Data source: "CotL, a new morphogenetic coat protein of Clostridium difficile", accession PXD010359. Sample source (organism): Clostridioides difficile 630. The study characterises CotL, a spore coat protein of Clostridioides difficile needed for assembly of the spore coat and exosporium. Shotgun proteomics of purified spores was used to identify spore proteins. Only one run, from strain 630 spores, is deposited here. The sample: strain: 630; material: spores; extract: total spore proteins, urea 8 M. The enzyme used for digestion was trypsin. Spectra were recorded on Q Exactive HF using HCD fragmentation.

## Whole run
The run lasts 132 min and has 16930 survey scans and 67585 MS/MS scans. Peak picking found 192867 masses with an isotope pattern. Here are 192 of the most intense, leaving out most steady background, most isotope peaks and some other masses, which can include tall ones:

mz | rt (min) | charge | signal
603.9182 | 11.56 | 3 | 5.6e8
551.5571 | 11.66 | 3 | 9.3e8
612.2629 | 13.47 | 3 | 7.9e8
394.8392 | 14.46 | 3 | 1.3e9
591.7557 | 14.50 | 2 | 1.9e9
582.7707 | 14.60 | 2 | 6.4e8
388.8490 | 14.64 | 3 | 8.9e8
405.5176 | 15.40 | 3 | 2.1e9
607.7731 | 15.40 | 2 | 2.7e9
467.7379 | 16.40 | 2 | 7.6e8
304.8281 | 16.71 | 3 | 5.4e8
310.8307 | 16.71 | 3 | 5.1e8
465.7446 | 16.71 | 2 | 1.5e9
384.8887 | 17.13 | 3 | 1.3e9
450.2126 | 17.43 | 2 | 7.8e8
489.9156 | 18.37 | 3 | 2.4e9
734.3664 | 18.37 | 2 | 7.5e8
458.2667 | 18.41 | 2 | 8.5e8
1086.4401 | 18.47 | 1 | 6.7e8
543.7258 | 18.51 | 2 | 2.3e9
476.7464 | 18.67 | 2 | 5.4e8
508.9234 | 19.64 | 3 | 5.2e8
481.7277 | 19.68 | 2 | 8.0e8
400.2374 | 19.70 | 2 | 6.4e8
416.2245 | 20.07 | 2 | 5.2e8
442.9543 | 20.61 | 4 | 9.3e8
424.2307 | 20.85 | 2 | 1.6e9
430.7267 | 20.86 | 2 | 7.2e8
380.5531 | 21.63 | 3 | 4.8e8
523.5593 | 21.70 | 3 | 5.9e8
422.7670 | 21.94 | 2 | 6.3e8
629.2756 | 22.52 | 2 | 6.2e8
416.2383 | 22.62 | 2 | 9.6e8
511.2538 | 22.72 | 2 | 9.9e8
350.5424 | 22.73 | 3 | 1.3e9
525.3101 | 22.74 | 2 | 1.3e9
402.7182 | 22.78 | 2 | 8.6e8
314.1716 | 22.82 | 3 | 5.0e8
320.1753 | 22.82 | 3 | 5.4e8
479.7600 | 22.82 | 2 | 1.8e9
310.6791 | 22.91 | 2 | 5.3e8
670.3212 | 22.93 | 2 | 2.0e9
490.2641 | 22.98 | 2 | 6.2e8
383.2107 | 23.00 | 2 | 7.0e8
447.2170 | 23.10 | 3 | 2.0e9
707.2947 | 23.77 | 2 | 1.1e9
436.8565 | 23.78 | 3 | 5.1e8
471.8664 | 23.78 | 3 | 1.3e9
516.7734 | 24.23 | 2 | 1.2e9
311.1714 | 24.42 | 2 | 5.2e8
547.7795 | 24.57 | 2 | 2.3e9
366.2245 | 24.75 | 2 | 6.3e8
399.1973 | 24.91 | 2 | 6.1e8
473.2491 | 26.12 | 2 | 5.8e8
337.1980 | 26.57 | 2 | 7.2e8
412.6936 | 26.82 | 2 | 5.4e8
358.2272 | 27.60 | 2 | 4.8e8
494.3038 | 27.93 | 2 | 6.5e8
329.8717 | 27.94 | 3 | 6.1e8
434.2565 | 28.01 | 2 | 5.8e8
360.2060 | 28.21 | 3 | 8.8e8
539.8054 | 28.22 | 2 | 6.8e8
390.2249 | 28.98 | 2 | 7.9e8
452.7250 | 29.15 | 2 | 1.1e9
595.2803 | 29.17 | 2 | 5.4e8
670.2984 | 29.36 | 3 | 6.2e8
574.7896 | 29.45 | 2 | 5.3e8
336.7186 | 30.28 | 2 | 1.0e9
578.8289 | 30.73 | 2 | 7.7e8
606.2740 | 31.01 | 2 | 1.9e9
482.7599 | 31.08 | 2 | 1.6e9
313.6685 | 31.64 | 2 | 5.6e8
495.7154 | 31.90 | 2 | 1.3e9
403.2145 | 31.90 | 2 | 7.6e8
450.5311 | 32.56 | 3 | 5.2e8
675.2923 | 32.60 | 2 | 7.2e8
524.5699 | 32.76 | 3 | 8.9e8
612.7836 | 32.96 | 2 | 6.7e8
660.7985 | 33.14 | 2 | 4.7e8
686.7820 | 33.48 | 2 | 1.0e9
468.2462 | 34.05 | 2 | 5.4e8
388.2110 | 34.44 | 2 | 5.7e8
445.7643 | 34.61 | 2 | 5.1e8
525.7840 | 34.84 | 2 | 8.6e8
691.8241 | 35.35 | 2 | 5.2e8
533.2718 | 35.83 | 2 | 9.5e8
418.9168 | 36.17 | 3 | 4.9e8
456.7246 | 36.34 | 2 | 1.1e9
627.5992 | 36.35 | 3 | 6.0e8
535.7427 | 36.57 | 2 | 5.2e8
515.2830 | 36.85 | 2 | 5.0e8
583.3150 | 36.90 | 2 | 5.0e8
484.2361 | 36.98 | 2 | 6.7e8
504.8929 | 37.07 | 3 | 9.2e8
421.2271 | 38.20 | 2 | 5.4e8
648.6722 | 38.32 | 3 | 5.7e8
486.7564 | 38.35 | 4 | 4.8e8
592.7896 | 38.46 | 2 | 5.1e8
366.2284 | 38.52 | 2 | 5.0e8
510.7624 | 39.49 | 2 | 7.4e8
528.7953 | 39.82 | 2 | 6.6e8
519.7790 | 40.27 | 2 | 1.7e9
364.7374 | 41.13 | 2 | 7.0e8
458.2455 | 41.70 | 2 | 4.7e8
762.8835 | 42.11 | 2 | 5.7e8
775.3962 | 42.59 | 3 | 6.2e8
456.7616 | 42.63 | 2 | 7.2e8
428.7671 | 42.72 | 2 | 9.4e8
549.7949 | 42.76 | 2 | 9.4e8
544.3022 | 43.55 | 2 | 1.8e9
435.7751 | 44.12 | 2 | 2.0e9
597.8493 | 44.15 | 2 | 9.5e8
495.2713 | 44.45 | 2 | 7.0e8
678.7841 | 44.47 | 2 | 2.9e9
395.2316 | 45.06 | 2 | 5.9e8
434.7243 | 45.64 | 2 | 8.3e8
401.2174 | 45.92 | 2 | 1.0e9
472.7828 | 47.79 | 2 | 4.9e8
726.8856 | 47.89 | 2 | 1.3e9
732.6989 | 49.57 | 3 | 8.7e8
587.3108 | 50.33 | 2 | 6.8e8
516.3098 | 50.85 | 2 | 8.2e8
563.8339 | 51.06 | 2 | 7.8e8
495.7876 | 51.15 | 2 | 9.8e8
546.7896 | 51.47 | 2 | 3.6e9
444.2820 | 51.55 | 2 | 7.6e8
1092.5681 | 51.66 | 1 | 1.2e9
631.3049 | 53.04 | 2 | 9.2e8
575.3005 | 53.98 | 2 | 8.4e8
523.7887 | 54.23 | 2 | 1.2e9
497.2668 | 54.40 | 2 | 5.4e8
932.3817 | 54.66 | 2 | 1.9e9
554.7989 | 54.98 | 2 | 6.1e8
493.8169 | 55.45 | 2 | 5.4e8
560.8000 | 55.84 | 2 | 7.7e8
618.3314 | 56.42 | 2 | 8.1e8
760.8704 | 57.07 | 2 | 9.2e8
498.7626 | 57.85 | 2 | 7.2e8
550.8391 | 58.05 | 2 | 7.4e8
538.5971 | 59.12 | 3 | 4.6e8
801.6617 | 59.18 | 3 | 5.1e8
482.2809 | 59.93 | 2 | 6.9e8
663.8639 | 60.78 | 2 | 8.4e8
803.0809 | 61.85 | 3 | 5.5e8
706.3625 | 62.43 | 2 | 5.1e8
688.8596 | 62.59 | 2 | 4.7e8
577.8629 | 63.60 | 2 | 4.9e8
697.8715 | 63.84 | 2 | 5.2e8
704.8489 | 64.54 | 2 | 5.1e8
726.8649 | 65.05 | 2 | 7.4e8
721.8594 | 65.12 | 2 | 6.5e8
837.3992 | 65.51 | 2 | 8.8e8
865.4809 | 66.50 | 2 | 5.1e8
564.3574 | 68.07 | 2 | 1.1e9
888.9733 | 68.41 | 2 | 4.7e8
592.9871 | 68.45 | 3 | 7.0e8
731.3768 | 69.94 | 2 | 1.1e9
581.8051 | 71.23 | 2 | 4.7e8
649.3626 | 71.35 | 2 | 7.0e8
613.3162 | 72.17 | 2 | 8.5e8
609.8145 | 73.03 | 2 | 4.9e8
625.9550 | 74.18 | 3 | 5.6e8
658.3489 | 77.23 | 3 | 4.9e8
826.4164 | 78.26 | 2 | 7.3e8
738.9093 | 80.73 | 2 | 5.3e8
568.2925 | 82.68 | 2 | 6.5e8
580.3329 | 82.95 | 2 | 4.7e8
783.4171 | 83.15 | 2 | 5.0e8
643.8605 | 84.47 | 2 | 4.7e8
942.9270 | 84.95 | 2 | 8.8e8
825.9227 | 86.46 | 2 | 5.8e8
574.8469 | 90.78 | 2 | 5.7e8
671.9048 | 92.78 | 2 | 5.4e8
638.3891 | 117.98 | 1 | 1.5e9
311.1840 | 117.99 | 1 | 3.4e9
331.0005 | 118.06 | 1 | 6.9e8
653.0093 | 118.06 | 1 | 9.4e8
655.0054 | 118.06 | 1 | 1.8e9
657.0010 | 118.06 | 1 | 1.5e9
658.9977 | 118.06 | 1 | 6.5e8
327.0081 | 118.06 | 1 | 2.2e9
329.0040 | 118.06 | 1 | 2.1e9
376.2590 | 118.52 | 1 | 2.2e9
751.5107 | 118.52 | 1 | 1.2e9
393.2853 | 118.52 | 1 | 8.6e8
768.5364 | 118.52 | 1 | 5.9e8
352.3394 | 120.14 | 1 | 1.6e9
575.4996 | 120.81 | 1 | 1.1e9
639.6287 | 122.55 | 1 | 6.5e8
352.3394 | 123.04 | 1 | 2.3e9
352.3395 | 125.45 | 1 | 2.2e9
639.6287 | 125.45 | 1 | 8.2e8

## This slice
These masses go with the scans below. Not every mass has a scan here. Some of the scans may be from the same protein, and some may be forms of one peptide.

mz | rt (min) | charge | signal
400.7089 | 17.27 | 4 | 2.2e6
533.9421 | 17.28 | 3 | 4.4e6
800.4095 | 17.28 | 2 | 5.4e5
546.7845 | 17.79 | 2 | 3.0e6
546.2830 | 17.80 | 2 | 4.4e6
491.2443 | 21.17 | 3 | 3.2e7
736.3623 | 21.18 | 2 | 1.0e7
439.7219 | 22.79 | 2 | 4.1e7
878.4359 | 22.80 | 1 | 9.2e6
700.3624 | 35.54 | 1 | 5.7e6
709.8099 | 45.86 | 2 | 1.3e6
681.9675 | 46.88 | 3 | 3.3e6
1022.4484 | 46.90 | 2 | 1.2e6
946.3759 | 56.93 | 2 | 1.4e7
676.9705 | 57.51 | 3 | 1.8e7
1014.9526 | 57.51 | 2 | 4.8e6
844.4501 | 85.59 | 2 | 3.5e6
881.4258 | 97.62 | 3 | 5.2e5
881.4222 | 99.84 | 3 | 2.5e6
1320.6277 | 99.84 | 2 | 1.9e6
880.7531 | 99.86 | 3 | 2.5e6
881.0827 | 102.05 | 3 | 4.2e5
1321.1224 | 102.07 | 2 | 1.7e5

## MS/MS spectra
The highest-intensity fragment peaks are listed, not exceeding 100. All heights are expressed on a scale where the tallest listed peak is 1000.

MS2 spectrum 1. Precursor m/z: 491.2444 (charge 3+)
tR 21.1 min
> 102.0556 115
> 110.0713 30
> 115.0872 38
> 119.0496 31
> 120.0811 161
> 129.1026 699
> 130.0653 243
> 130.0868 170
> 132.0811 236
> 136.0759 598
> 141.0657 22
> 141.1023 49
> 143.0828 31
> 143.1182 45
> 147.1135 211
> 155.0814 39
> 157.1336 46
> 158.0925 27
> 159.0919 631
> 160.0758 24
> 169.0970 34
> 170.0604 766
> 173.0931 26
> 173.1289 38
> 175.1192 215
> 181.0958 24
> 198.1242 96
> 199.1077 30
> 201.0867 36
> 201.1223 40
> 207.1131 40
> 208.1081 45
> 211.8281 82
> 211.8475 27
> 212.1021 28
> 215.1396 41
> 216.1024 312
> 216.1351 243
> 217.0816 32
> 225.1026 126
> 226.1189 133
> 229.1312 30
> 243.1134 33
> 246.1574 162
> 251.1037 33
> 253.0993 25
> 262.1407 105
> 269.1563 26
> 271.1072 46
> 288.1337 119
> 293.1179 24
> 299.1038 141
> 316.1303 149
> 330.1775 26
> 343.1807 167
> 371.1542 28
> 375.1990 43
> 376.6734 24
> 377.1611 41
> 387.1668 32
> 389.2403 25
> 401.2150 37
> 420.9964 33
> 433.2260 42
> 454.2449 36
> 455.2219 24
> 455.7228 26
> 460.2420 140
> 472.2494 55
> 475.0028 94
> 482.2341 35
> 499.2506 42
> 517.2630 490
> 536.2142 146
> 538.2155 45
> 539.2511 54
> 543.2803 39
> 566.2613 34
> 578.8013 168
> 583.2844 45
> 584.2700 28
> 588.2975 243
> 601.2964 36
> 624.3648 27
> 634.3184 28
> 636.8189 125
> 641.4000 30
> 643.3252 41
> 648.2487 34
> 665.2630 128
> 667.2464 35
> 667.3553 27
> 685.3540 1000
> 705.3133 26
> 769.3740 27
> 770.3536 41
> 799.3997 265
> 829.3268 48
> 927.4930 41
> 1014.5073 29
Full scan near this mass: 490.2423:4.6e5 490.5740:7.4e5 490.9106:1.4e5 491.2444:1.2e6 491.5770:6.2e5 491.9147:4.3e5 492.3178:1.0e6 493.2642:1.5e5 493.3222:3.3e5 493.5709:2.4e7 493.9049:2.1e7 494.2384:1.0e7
Labelled peaks:
y1 +K: 147.1135
y2 +D: 262.1407
y4 +PT: 460.2420
y5 +G: 517.2630
y6 +A: 588.2975
y7 +P: 685.3540
y7^2+: 343.1807
y8 +N: 799.3997
y9 +K: 927.4930
y11^2+ +AS: 543.2803
y12^2+ +A: 578.8013
y13^2+ +E: 643.3252
b2 +WE: 316.1303
b3 +A: 387.1668
y1-H2O: 129.1026
y1-NH3: 130.0868
y3-H2O^2+: 173.0931
y5-H2O: 499.2506
y13-H2O^2+: 634.3184
b7-NH3: 770.3536
a2: 288.1337
int. PAG: 226.1189
int. SKN: 330.1775
int. ASKN: 401.2150
int. PAGPTD: 539.2511
immonium E: 102.0556
immonium W: 159.0919
Proposed sequence: WEAASKNPAGPTDK, secure
Source protein: Iron-only hydrogenase,electron-transferring subunit HymB-like (CD630_34060, Q180Q4)

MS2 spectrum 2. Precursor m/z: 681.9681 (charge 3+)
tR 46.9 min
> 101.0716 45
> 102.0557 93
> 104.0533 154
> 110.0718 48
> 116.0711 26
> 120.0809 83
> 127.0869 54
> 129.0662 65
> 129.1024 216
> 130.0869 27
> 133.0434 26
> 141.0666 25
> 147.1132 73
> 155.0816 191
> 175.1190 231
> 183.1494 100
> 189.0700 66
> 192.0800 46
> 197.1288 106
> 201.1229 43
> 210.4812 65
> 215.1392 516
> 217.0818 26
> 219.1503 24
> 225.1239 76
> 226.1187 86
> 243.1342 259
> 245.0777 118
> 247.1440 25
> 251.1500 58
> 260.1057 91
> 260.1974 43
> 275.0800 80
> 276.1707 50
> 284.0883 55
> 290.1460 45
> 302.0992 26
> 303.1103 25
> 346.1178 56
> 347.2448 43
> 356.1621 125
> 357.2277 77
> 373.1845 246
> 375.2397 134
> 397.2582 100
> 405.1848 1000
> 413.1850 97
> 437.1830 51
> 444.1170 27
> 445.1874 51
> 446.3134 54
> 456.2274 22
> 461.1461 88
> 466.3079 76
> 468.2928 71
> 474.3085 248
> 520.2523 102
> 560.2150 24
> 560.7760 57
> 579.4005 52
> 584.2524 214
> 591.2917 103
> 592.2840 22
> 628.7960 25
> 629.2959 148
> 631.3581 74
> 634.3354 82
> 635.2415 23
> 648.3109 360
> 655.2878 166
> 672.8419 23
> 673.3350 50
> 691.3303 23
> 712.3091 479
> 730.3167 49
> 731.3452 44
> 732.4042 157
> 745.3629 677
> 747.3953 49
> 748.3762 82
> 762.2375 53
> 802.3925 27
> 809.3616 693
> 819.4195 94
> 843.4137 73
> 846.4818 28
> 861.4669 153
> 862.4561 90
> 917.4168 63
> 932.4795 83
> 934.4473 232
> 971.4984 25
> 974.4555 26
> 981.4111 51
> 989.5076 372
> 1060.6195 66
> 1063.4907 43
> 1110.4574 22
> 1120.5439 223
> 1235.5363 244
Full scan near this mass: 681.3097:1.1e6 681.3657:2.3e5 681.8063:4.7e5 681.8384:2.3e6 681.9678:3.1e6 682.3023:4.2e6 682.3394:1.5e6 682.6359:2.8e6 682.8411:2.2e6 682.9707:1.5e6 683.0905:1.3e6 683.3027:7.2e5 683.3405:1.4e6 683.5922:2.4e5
Labelled peaks:
y1 +R: 175.1190
y2 +D: 290.1460
y3 +M[+15.9949]: 437.1830
y4 +F: 584.2524
y5 +A: 655.2878
y6 +G: 712.3091
y7 +P: 809.3616
y7^2+: 405.1848
y9 +GD: 981.4111
y10 +E: 1110.4574
b2 +KF: 276.1707
b3 +V: 375.2397
b4 +V: 474.3085
b5 +C[+57.0215]: 634.3354
b6 +N: 748.3762
b7 +A: 819.4195
b8 +D: 934.4473
b9 +E: 1063.4907
b11 +GD: 1235.5363
y3-CH4SO: 373.1845
y4-CH4SO: 520.2523
y5-CH4SO: 591.2917
y6-CH4SO: 648.3109
y7-CH4SO: 745.3629
b3-H2O: 357.2277
b7-NH3: 802.3925
b8-NH3: 917.4168
a3: 347.2448
a4: 446.3134
int. PGA: 226.1187
int. DEG-H2O: 284.0883
int. DEG: 302.0992
int. C[+57.0215]NA: 346.1178
int. VC[+57.0215]NA: 445.1874
int. C[+57.0215]NAD: 461.1461
immonium E: 102.0557
immonium M: 104.0533
immonium F: 120.0809
immonium C(cam): 133.0434
Proposed sequence: KFVVC[+57.0215]NADEGDPGAFM[+15.9949]DR, secure
Source protein: Iron-only hydrogenase,electron-transferring subunit HymB-like (CD630_34060, Q180Q4)
Probably co-isolated: ELMGAETYAHLK (2+), giving y1 147.1132, b2 243.1342, y2 260.1974, y3 397.2582, y4 468.2928, y5 631.3581, y6 732.4042, y8 932.4795, y9 989.5076, y10 1120.5439

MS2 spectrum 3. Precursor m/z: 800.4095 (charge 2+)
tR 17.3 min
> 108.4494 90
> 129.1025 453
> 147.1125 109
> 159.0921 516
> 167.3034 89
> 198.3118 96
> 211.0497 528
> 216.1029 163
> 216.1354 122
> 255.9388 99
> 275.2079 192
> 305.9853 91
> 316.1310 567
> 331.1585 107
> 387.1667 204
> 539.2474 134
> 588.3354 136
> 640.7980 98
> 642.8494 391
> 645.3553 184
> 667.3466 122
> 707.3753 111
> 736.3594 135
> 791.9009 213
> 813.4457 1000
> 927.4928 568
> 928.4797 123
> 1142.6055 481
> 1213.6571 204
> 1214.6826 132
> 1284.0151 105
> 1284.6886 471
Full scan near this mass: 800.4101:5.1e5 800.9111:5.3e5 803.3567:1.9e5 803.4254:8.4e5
Against scan 1, this peptide measures about 128.09 Da heavier. Recurring here: that scan's b2, b3 and y1. Moved by the same mass, divided by the ion's charge: scan 1's y4 to 588.3354 (y5 here), y5 to 645.3553 (y6 here), y7 to 813.4457 (y8 here), y8 to 927.4928 (y9 here), y12^2+ to 642.8494 (y13^2+ here).
Labelled peaks:
y1 +K: 147.1125
y2 +K: 275.2079
y5 +PTD: 588.3354
y6 +G: 645.3553
y8 +PA: 813.4457
y9 +N: 927.4928
y11 +SK: 1142.6055
y12 +A: 1213.6571
y13 +A: 1284.6886
y13^2+: 642.8494
y14^2+ +E: 707.3753
b2 +WE: 316.1310
b3 +A: 387.1667
y1-H2O: 129.1025
precursor-NH3^2+: 791.9009
int. SK: 216.1354
int. PAGPTD: 539.2474
immonium W: 159.0921
Proposed sequence: WEAASKNPAGPTDKK, secure
Source protein: Iron-only hydrogenase,electron-transferring subunit HymB-like (CD630_34060, Q180Q4)

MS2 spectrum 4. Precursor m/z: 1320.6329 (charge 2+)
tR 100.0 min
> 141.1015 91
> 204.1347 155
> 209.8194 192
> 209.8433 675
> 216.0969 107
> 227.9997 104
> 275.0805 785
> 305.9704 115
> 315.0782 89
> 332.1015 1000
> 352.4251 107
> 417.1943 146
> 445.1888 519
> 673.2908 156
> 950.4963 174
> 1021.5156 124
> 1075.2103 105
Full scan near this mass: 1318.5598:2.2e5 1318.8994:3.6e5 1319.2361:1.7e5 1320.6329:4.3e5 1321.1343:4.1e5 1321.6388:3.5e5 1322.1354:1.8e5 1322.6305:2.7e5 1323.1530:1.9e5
Labelled peaks:
y2 +GK: 204.1347
y9: 950.4963
y10 +A: 1021.5156
b2 +NC[+57.0215]: 275.0805
b3 +G: 332.1015
b4 +L: 445.1888
b6 +ID: 673.2908
b3-NH3: 315.0782
a4: 417.1943
Proposed sequence: NC[+57.0215]GLIDPDSIEEYIANDGYLALGK, probable
Source protein: Iron-only hydrogenase,electron-transferring subunit HymB-like (CD630_34060, Q180Q4)

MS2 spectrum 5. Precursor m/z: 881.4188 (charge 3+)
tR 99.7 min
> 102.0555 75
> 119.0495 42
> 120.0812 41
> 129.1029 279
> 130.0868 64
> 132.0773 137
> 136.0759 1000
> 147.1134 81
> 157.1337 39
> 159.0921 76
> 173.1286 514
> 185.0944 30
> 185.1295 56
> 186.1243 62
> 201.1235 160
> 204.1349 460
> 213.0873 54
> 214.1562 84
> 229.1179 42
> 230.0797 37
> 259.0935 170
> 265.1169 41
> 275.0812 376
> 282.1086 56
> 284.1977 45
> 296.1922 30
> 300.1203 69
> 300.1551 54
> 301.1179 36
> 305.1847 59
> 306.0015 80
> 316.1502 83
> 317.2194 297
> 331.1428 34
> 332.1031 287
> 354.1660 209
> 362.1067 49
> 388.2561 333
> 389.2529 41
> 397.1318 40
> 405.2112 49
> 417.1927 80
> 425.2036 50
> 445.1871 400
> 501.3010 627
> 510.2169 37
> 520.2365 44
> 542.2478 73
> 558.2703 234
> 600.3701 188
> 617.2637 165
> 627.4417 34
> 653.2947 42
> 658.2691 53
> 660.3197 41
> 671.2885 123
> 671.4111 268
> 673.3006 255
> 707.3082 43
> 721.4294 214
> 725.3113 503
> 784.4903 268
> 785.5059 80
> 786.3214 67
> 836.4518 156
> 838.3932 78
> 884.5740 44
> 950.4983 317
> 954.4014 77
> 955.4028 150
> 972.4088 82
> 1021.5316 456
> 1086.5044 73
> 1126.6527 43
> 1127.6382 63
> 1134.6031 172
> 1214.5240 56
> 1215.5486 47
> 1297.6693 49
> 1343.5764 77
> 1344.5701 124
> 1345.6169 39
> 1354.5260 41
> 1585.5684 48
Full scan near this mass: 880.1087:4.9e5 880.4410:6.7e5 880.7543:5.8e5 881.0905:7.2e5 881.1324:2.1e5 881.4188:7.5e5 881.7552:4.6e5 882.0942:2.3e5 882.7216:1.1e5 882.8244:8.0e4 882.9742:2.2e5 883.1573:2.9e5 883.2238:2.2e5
Labelled peaks:
y1 +K: 147.1134
y2 +G: 204.1349
y3 +L: 317.2194
y4 +A: 388.2561
y7 +GYL: 721.4294
y8 +D: 836.4518
y9 +N: 950.4983
y10 +A: 1021.5316
y11 +I: 1134.6031
y12 +Y: 1297.6693
b2 +NC[+57.0215]: 275.0812
b3 +G: 332.1031
b4 +L: 445.1871
b5 +I: 558.2703
b6 +D: 673.3006
b9 +PDS: 972.4088
b11 +IE: 1214.5240
b12 +E: 1343.5764
y1-H2O: 129.1029
y1-NH3: 130.0868
y2-H2O: 186.1243
b9-H2O: 954.4014
a4: 417.1927
int. IA-CO: 157.1337
int. SI-CO: 173.1286
int. DP-CO: 185.0944
int. IA: 185.1295
int. SI: 201.1235
int. DP: 213.0873
int. ID: 229.1179
int. ND: 230.0797
int. EE: 259.0935
int. PDS-H2O: 282.1086
int. GLI: 284.1977
int. PDS: 300.1203
int. DSI: 316.1502
int. C[+57.0215]GL: 331.1428
int. GYLA: 405.2112
int. PDSIE: 542.2478
int. PDSIEE: 671.2885
immonium E: 102.0555
immonium Y: 136.0759
b9-H2O isotope: 955.4028
b12 isotope: 1344.5701
Proposed sequence: NC[+57.0215]GLIDPDSIEEYIANDGYLALGK with an M+2 precursor, secure
Source protein: Iron-only hydrogenase,electron-transferring subunit HymB-like (CD630_34060, Q180Q4)

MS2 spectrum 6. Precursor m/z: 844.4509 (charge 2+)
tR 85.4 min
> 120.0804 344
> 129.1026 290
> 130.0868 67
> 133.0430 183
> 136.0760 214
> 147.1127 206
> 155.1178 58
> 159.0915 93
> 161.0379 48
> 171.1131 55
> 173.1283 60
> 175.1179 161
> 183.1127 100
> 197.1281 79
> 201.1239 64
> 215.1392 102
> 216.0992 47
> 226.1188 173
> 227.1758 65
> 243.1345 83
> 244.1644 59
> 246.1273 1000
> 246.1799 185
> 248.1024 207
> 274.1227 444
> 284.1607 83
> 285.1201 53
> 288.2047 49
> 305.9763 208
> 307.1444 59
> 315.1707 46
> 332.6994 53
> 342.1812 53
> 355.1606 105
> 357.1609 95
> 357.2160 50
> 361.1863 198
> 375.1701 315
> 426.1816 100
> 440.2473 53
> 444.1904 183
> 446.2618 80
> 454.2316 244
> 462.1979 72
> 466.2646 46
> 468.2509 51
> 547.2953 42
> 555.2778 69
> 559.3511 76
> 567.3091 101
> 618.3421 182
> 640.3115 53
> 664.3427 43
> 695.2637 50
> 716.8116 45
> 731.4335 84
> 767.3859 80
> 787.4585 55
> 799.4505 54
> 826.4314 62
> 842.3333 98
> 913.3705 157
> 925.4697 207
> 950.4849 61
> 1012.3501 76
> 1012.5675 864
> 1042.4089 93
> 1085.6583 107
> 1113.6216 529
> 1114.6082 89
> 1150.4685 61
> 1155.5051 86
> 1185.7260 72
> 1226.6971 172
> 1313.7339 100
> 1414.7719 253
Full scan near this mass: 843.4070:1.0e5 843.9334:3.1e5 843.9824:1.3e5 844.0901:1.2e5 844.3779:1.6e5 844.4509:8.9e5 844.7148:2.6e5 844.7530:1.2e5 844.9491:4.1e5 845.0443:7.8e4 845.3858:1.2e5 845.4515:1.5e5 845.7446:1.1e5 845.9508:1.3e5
Labelled peaks:
y1 +K: 147.1127
y2 +V: 246.1799
y4 +AE: 446.2618
y5 +I: 559.3511
y7 +EV: 787.4585
y9 +PQ: 1012.5675
y10 +T: 1113.6216
y11 +L: 1226.6971
y12 +S: 1313.7339
y13 +T: 1414.7719
b2 +C[+57.0215]L: 274.1227
b3 +T: 375.1701
b4 +S: 462.1979
y1-H2O: 129.1026
y1-NH3: 130.0868
y3-H2O: 357.2160
b3-H2O: 357.1609
b4-H2O: 444.1904
a1: 133.0430
a2: 246.1273
int. SL-CO: 173.1283
int. SL-H2O: 183.1127
int. LT-H2O: 197.1281
int. SL: 201.1239
int. LT: 215.1392
int. PQ: 226.1188
int. PQE: 355.1606
int. LTPQ: 440.2473
int. PQEV: 454.2316
Proposed sequence: C[+57.0215]LTSLTPQEVIAEVK, secure
Source protein: Iron-only hydrogenase,electron-transferring subunit HymB-like (CD630_34060, Q180Q4)

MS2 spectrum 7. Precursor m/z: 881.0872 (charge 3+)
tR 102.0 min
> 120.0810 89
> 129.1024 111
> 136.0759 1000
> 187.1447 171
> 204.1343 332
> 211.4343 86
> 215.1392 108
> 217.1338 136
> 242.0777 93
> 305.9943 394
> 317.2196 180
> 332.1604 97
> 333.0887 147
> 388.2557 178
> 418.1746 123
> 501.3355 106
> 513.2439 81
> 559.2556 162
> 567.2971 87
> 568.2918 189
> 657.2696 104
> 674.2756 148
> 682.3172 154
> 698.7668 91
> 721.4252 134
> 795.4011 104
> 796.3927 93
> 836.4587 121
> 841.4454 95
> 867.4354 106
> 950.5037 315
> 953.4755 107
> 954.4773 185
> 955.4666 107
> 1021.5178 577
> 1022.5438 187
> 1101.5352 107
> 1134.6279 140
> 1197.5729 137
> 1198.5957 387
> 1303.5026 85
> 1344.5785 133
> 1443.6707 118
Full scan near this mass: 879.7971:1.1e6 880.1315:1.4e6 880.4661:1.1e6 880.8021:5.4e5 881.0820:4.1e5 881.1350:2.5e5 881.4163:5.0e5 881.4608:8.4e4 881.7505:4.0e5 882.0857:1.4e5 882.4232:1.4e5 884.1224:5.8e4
Against scan 4, the neutral mass is about 0.99 Da heavier. Recurring here: scan 4's y2, y9 and y10. Shifted by that mass: that scan's b3 to 333.0887, b6 to 674.2756.
Labelled peaks:
y2 +GK: 204.1343
y3 +L: 317.2196
y4 +A: 388.2557
y5 +L: 501.3355
y7 +GY: 721.4252
y8 +D: 836.4587
y9 +N: 950.5037
y10 +A: 1021.5178
y11 +I: 1134.6279
b3 +N[+0.9840]C[+57.0215]G: 333.0887
b5 +LI: 559.2556
b6 +D: 674.2756
b12: 1344.5785
y1-H2O: 129.1024
immonium Y: 136.0759
Proposed sequence: N[+0.9840]C[+57.0215]GLIDPDSIEEYIANDGYLALGK, secure
Source protein: Iron-only hydrogenase,electron-transferring subunit HymB-like (CD630_34060, Q180Q4)

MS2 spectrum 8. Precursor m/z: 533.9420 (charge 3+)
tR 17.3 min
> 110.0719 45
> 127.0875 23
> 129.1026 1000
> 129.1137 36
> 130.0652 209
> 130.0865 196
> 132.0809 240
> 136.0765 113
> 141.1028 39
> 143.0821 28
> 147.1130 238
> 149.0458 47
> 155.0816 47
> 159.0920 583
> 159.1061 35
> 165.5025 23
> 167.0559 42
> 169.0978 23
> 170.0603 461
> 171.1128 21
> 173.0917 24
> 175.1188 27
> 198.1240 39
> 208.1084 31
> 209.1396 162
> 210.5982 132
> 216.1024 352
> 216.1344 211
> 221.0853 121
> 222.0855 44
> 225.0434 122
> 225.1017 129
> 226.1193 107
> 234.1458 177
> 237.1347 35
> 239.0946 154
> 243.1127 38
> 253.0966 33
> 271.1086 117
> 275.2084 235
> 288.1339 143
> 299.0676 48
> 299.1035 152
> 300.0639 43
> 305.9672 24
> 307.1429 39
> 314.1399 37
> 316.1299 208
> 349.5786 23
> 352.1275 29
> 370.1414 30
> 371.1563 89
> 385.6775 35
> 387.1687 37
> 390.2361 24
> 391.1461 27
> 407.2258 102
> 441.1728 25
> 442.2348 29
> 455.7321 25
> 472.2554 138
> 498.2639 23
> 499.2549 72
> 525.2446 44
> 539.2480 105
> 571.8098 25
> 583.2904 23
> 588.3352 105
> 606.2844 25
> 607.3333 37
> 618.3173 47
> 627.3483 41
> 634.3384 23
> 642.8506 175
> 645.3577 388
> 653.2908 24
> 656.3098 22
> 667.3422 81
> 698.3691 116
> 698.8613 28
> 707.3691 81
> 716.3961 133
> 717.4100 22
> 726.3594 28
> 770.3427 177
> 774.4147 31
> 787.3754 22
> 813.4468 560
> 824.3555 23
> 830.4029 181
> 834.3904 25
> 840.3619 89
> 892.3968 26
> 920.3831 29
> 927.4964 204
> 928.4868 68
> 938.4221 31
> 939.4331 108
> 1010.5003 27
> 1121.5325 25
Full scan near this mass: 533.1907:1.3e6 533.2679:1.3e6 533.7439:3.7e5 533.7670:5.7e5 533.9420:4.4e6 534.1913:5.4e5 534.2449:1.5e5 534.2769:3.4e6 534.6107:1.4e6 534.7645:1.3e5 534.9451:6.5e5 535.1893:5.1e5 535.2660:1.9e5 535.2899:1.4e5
The same neutral mass as scan 3, at another charge and at about the same time. The peaks in common include scan 3's y1, y2, y5, y6, y8, y9, y13^2+ and y14^2+.
Labelled peaks:
y1 +K: 147.1130
y2 +K: 275.2084
y3 +D: 390.2361
y5 +PT: 588.3352
y6 +G: 645.3577
y7 +A: 716.3961
y8 +P: 813.4468
y8^2+: 407.2258
y9 +N: 927.4964
y11^2+ +SK: 571.8098
y12^2+ +A: 607.3333
y13^2+ +A: 642.8506
y14^2+ +E: 707.3691
b2 +WE: 316.1299
b3 +A: 387.1687
b7: 787.3754
y1-H2O: 129.1026
y1-NH3: 130.0865
y6-H2O: 627.3483
y9-NH3^2+: 455.7321
y13-NH3^2+: 634.3384
y14-H2O^2+: 698.3691
y14-NH3^2+: 698.8613
b6-NH3: 656.3098
b7-NH3: 770.3427
b7-NH3^2+: 385.6775
a2: 288.1339
int. PAG: 226.1193
int. GPTD: 371.1563
int. PAGPTD: 539.2480
immonium W: 159.0920
Proposed sequence: WEAASKNPAGPTDKK, secure
Source protein: Iron-only hydrogenase,electron-transferring subunit HymB-like (CD630_34060, Q180Q4)

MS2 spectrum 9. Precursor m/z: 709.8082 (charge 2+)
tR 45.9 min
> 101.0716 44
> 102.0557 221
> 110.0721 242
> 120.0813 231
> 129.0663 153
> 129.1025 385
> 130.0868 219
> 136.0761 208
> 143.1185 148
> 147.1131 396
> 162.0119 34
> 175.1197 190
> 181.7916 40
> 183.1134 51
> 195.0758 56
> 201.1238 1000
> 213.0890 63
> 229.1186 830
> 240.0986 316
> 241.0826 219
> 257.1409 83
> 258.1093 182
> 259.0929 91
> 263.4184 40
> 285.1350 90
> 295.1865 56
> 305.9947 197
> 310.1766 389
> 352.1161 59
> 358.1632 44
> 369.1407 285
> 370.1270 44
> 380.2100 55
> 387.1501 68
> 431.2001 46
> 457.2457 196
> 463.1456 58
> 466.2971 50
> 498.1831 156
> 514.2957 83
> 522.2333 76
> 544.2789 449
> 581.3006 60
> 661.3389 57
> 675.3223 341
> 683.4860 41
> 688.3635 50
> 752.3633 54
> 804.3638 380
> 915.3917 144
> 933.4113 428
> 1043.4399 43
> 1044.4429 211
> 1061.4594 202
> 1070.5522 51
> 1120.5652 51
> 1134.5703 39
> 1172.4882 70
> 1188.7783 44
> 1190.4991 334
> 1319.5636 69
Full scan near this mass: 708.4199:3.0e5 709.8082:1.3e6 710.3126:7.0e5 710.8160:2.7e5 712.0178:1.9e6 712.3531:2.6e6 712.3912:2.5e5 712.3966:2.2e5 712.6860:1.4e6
Labelled peaks:
y1 +K: 147.1131
y2 +Y: 310.1766
y3 +F: 457.2457
y4 +S: 544.2789
y5 +M: 675.3223
y6 +E: 804.3638
y7 +E: 933.4113
y8 +Q: 1061.4594
y9 +E: 1190.4991
y10 +E: 1319.5636
b2 +VE: 229.1186
b3 +E: 358.1632
y1-H2O: 129.1025
y1-NH3: 130.0868
y7-H2O: 915.3917
y8-H2O: 1043.4399
y8-NH3: 1044.4429
y8-H2O^2+: 522.2333
y9-H2O: 1172.4882
a2: 201.1238
int. EQ-H2O: 240.0986
int. EE-H2O: 241.0826
int. EQ: 258.1093
int. EE: 259.0929
int. EEQ-H2O: 369.1407
int. EEQ: 387.1501
immonium Q: 101.0716
immonium E: 102.0557
immonium F: 120.0813
immonium Y: 136.0761
Proposed sequence: VEEQEEMSFYK, secure
Source protein: Iron-only hydrogenase,electron-transferring subunit HymB-like (CD630_34060, Q180Q4)

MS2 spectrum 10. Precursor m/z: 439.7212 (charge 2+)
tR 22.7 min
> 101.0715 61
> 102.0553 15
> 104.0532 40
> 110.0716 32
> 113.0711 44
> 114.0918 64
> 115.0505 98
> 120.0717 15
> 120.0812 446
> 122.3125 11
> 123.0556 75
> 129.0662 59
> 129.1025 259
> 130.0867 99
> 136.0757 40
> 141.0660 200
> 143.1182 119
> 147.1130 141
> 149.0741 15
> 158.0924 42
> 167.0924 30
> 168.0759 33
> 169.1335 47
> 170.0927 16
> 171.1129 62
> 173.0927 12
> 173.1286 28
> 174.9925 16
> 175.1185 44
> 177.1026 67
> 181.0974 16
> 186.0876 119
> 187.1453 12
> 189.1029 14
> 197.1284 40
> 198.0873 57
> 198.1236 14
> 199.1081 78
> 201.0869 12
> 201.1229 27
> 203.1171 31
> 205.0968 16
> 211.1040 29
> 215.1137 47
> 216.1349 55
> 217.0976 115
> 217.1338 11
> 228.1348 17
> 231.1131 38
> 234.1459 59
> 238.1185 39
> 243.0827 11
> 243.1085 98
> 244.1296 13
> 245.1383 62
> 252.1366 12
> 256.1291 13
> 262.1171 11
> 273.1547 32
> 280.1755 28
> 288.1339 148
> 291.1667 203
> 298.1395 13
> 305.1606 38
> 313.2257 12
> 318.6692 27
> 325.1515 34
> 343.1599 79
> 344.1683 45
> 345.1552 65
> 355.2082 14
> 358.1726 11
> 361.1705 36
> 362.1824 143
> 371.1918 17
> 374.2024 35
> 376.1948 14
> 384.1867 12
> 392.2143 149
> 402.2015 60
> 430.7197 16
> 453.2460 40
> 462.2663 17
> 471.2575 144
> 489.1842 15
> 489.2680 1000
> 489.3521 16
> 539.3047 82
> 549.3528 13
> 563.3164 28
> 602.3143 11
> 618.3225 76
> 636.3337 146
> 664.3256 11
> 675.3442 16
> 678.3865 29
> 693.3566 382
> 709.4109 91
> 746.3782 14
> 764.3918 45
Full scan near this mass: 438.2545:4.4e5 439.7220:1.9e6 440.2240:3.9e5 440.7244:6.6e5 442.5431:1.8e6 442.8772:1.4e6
Labelled peaks:
y1 +K: 147.1130
y2 +S: 234.1459
y3 +G: 291.1667
y4 +T: 392.2143
y5 +P: 489.2680
y5^2+: 245.1383
y6 +F: 636.3337
y6^2+: 318.6692
y7 +G: 693.3566
y8 +A: 764.3918
b2 +GG: 115.0505
b3 +A: 186.0876
b4 +G: 243.1085
y1-H2O: 129.1025
y1-NH3: 130.0867
y2-H2O: 216.1349
y3-H2O: 273.1547
y4-H2O: 374.2024
y5-H2O: 471.2575
y6-H2O: 618.3225
y7-H2O: 675.3442
y8-H2O: 746.3782
y9-H2O^2+: 402.2015
b3-H2O: 168.0759
a3: 158.0924
a4: 215.1137
precursor-H2O^2+: 430.7197
int. GA-CO: 101.0715
int. GA: 129.0662
int. PT-CO: 171.1129
int. GF-CO: 177.1026
int. PT-H2O: 181.0974
int. PT: 199.1081
int. GF: 205.0968
int. PTG-H2O: 238.1185
int. PTG: 256.1291
int. PTGS: 343.1599
immonium F: 120.0812
Proposed sequence: GGAGFPTGSK, secure
Source protein: Iron-only hydrogenase,electron-transferring subunit HymB-like (CD630_34060, Q180Q4)

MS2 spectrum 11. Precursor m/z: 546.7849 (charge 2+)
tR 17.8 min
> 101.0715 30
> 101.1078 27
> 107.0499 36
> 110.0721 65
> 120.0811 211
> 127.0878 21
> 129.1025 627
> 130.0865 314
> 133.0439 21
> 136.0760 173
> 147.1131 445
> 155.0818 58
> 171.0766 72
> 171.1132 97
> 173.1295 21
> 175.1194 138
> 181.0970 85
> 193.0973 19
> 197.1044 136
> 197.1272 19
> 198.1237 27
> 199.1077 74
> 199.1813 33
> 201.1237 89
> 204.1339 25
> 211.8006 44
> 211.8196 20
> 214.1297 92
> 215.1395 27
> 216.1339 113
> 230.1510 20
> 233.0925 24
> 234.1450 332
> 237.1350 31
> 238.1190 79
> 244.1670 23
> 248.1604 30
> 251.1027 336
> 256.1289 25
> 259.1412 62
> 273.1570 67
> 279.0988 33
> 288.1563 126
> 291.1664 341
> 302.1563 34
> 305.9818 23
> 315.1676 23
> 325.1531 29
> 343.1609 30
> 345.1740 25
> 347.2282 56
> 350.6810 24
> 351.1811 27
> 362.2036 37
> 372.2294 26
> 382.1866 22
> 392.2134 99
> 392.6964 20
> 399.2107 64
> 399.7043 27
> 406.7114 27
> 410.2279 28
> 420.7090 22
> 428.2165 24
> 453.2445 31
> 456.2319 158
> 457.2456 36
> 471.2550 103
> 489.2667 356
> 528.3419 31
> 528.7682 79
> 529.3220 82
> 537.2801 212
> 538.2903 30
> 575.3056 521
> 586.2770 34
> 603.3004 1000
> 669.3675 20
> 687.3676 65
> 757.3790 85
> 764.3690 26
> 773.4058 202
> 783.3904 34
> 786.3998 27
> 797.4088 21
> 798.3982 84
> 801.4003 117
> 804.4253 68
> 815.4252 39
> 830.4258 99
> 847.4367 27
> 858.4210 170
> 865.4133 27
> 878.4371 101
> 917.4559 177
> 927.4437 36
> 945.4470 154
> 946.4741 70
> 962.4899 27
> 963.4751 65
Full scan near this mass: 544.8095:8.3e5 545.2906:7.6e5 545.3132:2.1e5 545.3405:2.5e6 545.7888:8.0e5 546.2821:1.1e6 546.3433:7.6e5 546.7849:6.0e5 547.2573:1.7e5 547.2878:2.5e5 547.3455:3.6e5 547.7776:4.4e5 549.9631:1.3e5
Labelled peaks:
y1 +K: 147.1131
y2 +S: 234.1450
y3 +G: 291.1664
y4 +T: 392.2134
y5 +P: 489.2667
y10: 878.4371
b2 +GR: 214.1297
b5 +GGA: 399.2107
b6 +G: 456.2319
b7 +F: 603.3004
b7^2+: 302.1563
b8^2+ +P: 350.6810
b9 +T: 801.4003
b10 +G: 858.4210
b11 +S: 945.4470
y1-H2O: 129.1025
y1-NH3: 130.0865
y2-H2O: 216.1339
y3-H2O: 273.1570
y5-H2O: 471.2550
b2-NH3: 197.1044
b5-NH3: 382.1866
b7-NH3: 586.2770
b9-H2O: 783.3904
b10-H2O^2+: 420.7090
b11-H2O: 927.4437
a7: 575.3056
a9: 773.4058
a10: 830.4258
a11: 917.4559
precursor-H2O^2+: 537.2801
int. PT-CO: 171.1132
int. PT-H2O: 181.0970
int. PT: 199.1077
int. PTG-H2O: 238.1190
int. PTG: 256.1289
int. PTGS: 343.1609
immonium K: 101.1078
immonium F: 120.0811
b8^2+ isotope: 351.1811
Proposed sequence: GRGGAGFPTGSK with an M+1 precursor, secure
Source protein: Iron-only hydrogenase,electron-transferring subunit HymB-like (CD630_34060, Q180Q4)

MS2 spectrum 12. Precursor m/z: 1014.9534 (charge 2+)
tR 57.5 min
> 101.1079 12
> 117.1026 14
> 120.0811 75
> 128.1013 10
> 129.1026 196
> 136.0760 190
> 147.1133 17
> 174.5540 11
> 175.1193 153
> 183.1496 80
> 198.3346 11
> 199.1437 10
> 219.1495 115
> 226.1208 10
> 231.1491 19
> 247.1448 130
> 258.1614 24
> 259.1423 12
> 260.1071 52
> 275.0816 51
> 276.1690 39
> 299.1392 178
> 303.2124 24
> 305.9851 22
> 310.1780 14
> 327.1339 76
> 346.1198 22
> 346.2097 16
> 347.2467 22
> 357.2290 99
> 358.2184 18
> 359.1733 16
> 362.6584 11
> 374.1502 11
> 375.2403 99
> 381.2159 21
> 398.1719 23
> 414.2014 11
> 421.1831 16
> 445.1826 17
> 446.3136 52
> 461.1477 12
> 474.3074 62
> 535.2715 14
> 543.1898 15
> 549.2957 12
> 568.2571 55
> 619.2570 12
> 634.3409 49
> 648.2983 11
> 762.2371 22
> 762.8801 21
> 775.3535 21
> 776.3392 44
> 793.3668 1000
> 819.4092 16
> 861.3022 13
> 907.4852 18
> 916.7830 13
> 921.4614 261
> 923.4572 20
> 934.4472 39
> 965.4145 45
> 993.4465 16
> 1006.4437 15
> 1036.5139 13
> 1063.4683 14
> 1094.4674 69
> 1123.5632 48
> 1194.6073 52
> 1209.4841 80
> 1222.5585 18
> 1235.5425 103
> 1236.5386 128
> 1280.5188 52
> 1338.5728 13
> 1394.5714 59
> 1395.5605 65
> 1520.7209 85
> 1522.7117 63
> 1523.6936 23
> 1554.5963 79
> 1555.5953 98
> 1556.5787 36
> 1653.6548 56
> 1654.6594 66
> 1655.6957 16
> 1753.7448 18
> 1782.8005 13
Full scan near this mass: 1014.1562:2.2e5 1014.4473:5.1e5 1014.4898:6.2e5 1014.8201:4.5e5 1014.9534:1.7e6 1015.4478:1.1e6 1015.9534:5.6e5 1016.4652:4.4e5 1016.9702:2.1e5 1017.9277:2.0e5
Labelled peaks:
y1 +R: 175.1193
y3 +MD: 421.1831
y4 +F: 568.2571
y7 +PGA: 793.3668
y9 +GD: 965.4145
y10 +E: 1094.4674
y11 +D: 1209.4841
y12 +A: 1280.5188
y13 +N: 1394.5714
y14 +C[+57.0215]: 1554.5963
y15 +V: 1653.6548
b2 +KF: 276.1690
b3 +V: 375.2403
b4 +V: 474.3074
b5 +C[+57.0215]: 634.3409
b7 +NA: 819.4092
b8 +D: 934.4472
b9 +E: 1063.4683
b11 +GD: 1235.5425
y7-H2O: 775.3535
y7-NH3: 776.3392
b2-H2O: 258.1614
b2-NH3: 259.1423
b3-H2O: 357.2290
b3-NH3: 358.2184
a1: 101.1079
a3: 347.2467
a4: 446.3136
int. VV: 199.1437
int. FV-CO: 219.1495
int. PGA: 226.1208
int. FV: 247.1448
int. VC[+57.0215]: 260.1071
int. C[+57.0215]N: 275.0816
int. C[+57.0215]NA: 346.1198
int. FVV: 346.2097
int. VVC[+57.0215]: 359.1733
int. VC[+57.0215]N: 374.1502
int. C[+57.0215]NAD: 461.1477
int. PGAFMD: 619.2570
immonium F: 120.0811
b11 isotope: 1236.5386
y14 isotope: 1555.5953
y15 isotope: 1654.6594
Proposed sequence: KFVVC[+57.0215]NADEGDPGAFMDR with an M+1 precursor, secure
Source protein: Iron-only hydrogenase,electron-transferring subunit HymB-like (CD630_34060, Q180Q4)

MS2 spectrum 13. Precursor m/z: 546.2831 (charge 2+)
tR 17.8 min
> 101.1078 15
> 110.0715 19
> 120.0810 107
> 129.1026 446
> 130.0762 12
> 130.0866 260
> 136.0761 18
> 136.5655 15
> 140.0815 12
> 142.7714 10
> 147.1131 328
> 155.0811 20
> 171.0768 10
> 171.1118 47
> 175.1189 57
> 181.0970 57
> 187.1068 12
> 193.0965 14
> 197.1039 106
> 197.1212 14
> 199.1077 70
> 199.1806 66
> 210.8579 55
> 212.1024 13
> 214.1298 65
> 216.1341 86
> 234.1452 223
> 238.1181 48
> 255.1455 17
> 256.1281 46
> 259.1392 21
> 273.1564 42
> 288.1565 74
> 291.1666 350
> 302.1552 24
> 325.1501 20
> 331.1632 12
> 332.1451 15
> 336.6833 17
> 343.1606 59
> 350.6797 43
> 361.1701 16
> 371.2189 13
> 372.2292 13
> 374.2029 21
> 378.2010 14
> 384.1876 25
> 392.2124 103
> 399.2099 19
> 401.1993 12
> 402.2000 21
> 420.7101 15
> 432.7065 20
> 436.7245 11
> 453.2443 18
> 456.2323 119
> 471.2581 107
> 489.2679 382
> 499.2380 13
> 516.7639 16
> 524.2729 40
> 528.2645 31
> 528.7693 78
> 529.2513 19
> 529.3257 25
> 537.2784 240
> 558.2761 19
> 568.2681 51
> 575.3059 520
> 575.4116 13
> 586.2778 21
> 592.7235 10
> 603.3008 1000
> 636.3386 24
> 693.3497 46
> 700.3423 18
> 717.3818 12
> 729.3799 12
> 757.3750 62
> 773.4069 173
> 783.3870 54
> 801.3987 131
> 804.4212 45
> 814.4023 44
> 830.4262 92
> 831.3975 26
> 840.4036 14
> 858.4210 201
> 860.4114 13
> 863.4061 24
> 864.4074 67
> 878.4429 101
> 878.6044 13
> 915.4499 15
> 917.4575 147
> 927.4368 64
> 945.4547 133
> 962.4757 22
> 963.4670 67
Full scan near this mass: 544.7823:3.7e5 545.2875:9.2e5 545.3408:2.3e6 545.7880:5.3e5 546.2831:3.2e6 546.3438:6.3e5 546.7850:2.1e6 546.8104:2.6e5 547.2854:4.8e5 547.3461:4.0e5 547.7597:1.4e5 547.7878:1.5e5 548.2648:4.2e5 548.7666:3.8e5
Compared with scan 10, the neutral mass is about 213.12 Da heavier. The peaks in common include that scan's y1, y2, y3, y4, y5, y6 and y7. Shifted by that mass: that scan's b3 to 399.2099 (b5 here), b4 to 456.2323 (b6 here).
Labelled peaks:
y1 +K: 147.1131
y2 +S: 234.1452
y3 +G: 291.1666
y4 +T: 392.2124
y5 +P: 489.2679
y6 +F: 636.3386
y7 +G: 693.3497
y10 +GGA: 878.4429
b2 +GR: 214.1298
b5 +GGA: 399.2099
b6 +G: 456.2323
b7 +F: 603.3008
b7^2+: 302.1552
b8^2+ +P: 350.6797
b9 +T: 801.3987
b9^2+: 401.1993
b10 +G: 858.4210
b11 +S: 945.4547
y1-H2O: 129.1026
y1-NH3: 130.0866
y2-H2O: 216.1341
y3-H2O: 273.1564
y4-H2O: 374.2029
y5-H2O: 471.2581
b2-NH3: 197.1039
b7-NH3: 586.2778
b9-H2O: 783.3870
b10-H2O: 840.4036
b10-H2O^2+: 420.7101
b11-H2O: 927.4368
a7: 575.3059
a9: 773.4069
a10: 830.4262
a11: 917.4575
precursor-H2O^2+: 537.2784
int. PT-CO: 171.1118
int. PT-H2O: 181.0970
int. PT: 199.1077
int. PTG-H2O: 238.1181
int. PTG: 256.1281
int. PTGS: 343.1606
immonium K: 101.1078
immonium F: 120.0810
Proposed sequence: GRGGAGFPTGSK, secure
Source protein: Iron-only hydrogenase,electron-transferring subunit HymB-like (CD630_34060, Q180Q4)

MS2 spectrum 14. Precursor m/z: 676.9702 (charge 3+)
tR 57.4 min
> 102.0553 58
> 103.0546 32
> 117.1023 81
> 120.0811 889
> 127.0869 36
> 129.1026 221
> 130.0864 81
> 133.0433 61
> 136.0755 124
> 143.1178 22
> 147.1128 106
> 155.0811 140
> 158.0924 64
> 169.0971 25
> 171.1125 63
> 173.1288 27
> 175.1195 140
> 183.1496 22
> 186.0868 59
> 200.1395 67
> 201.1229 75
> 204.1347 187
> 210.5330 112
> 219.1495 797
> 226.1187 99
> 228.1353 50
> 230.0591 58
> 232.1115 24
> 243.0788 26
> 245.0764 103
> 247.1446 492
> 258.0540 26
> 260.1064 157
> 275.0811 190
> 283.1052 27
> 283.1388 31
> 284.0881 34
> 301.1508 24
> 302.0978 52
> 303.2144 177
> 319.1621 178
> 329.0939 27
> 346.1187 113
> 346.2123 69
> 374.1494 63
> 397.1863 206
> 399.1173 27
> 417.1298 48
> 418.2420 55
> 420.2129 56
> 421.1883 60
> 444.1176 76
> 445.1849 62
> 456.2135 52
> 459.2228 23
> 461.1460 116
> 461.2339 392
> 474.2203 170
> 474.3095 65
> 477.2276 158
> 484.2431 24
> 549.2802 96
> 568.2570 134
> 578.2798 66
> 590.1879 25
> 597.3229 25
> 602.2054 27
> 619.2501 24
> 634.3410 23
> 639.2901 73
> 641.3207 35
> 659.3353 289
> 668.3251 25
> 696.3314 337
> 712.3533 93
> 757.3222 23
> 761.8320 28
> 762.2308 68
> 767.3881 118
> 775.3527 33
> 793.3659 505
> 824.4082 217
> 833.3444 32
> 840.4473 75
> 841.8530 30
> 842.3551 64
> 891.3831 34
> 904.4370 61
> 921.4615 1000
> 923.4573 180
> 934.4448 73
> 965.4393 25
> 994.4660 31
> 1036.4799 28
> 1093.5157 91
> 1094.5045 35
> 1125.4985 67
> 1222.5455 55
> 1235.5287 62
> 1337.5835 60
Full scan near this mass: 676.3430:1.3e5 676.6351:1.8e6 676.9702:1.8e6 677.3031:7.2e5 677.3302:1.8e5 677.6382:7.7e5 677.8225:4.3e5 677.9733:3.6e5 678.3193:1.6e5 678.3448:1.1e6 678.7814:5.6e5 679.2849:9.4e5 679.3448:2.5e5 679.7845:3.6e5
Labelled peaks: nothing assigned
Proposed sequence: none found

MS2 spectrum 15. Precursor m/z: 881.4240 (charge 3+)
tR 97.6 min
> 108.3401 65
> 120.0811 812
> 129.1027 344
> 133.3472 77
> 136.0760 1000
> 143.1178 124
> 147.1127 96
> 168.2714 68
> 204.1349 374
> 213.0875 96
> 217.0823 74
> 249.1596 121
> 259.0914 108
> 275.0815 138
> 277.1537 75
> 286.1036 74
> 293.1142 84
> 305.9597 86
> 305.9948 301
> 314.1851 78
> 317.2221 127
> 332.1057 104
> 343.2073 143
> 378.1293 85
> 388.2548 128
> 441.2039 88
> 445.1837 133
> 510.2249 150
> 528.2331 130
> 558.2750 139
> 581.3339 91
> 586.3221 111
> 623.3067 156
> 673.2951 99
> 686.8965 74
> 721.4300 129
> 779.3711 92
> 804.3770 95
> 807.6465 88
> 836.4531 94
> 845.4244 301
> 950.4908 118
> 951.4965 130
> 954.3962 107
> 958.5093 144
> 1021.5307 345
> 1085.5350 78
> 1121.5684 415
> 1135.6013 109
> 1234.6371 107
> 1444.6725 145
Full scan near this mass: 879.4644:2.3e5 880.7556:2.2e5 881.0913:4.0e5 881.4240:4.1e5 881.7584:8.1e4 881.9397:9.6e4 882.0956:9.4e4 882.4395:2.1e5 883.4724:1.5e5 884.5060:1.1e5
Labelled peaks:
y1 +K: 147.1127
y2 +G: 204.1349
y3 +L: 317.2221
y4 +A: 388.2548
y7 +GYL: 721.4300
y8 +D: 836.4531
y9 +N: 950.4908
y10 +A: 1021.5307
b2 +NC[+57.0215]: 275.0815
b3 +G: 332.1057
b4 +L: 445.1837
b5 +I: 558.2750
b6 +D: 673.2951
y1-H2O: 129.1027
b9-H2O: 954.3962
immonium Y: 136.0760
y9 isotope: 951.4965
Proposed sequence: NC[+57.0215]GLIDPDSIEEYIANDGYLALGK with an M+2 precursor, secure
Source protein: Iron-only hydrogenase,electron-transferring subunit HymB-like (CD630_34060, Q180Q4)

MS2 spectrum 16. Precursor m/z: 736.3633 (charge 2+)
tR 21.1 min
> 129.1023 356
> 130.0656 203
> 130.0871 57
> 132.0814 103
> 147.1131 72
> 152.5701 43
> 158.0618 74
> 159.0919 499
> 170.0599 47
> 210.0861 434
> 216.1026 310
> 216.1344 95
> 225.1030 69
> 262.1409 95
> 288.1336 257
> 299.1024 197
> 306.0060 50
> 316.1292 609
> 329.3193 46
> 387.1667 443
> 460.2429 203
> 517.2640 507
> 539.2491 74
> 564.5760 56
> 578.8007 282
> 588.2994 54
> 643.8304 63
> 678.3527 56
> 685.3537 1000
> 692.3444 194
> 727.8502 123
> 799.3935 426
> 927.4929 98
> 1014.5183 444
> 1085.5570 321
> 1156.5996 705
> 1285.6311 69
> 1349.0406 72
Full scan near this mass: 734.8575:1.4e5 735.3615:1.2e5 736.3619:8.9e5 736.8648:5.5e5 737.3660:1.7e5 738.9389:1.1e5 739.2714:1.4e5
Same neutral mass as scan 1, in a different charge state and at about the same time. Recurring here: that scan's y2, y4, y5, y6, y7, y8, y9 and y12^2+.
Labelled peaks:
y1 +K: 147.1131
y2 +D: 262.1409
y4 +PT: 460.2429
y5 +G: 517.2640
y6 +A: 588.2994
y7 +P: 685.3537
y8 +N: 799.3935
y9 +K: 927.4929
y10 +S: 1014.5183
y11 +A: 1085.5570
y12 +A: 1156.5996
y12^2+: 578.8007
y13 +E: 1285.6311
b2 +WE: 316.1292
b3 +A: 387.1667
y1-H2O: 129.1023
y1-NH3: 130.0871
a2: 288.1336
precursor-NH3^2+: 727.8502
int. SK: 216.1344
int. PAGPTD: 539.2491
immonium W: 159.0919
Proposed sequence: WEAASKNPAGPTDK, secure
Source protein: Iron-only hydrogenase,electron-transferring subunit HymB-like (CD630_34060, Q180Q4)

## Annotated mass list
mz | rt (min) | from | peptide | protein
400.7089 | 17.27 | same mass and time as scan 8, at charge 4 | WEAASKNPAGPTDKK | Iron-only hydrogenase,electron-transferring subunit HymB-like (Q180Q4)
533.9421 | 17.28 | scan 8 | WEAASKNPAGPTDKK | Iron-only hydrogenase,electron-transferring subunit HymB-like (Q180Q4)
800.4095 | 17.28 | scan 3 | WEAASKNPAGPTDKK | Iron-only hydrogenase,electron-transferring subunit HymB-like (Q180Q4)
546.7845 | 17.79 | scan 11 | GRGGAGFPTGSK with an M+1 precursor | Iron-only hydrogenase,electron-transferring subunit HymB-like (Q180Q4)
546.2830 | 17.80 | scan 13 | GRGGAGFPTGSK | Iron-only hydrogenase,electron-transferring subunit HymB-like (Q180Q4)
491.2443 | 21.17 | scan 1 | WEAASKNPAGPTDK | Iron-only hydrogenase,electron-transferring subunit HymB-like (Q180Q4)
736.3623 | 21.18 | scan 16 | WEAASKNPAGPTDK | Iron-only hydrogenase,electron-transferring subunit HymB-like (Q180Q4)
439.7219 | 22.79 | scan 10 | GGAGFPTGSK | Iron-only hydrogenase,electron-transferring subunit HymB-like (Q180Q4)
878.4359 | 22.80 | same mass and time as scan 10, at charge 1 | GGAGFPTGSK | Iron-only hydrogenase,electron-transferring subunit HymB-like (Q180Q4)
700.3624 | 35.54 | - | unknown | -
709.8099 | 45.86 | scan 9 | VEEQEEMSFYK | Iron-only hydrogenase,electron-transferring subunit HymB-like (Q180Q4)
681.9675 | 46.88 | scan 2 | KFVVC[+57.0215]NADEGDPGAFM[+15.9949]DR | Iron-only hydrogenase,electron-transferring subunit HymB-like (Q180Q4)
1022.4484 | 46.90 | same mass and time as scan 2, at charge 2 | KFVVC[+57.0215]NADEGDPGAFM[+15.9949]DR | Iron-only hydrogenase,electron-transferring subunit HymB-like (Q180Q4)
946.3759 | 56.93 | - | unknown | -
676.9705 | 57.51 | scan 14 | unknown | -
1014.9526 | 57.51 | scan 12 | KFVVC[+57.0215]NADEGDPGAFMDR with an M+1 precursor | Iron-only hydrogenase,electron-transferring subunit HymB-like (Q180Q4)
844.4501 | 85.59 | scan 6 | C[+57.0215]LTSLTPQEVIAEVK | Iron-only hydrogenase,electron-transferring subunit HymB-like (Q180Q4)
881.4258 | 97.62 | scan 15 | NC[+57.0215]GLIDPDSIEEYIANDGYLALGK with an M+2 precursor | Iron-only hydrogenase,electron-transferring subunit HymB-like (Q180Q4)
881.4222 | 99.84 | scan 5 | NC[+57.0215]GLIDPDSIEEYIANDGYLALGK with an M+2 precursor | Iron-only hydrogenase,electron-transferring subunit HymB-like (Q180Q4)
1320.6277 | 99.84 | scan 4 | NC[+57.0215]GLIDPDSIEEYIANDGYLALGK | Iron-only hydrogenase,electron-transferring subunit HymB-like (Q180Q4)
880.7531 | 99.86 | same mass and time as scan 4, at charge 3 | NC[+57.0215]GLIDPDSIEEYIANDGYLALGK | Iron-only hydrogenase,electron-transferring subunit HymB-like (Q180Q4)
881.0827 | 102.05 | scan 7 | N[+0.9840]C[+57.0215]GLIDPDSIEEYIANDGYLALGK | Iron-only hydrogenase,electron-transferring subunit HymB-like (Q180Q4)
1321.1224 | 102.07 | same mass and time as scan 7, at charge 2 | N[+0.9840]C[+57.0215]GLIDPDSIEEYIANDGYLALGK | Iron-only hydrogenase,electron-transferring subunit HymB-like (Q180Q4)

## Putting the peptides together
- Scans 1, 2, 3, 4, 5, 6, 7, 8, 9, 10, 11, 12, 13, 15 and 16: 8 peptides of Iron-only hydrogenase,electron-transferring subunit HymB-like (CD630_34060, Q180Q4). These scans cover residues 132-142, 151-189 and 195-238 of its 628 residues.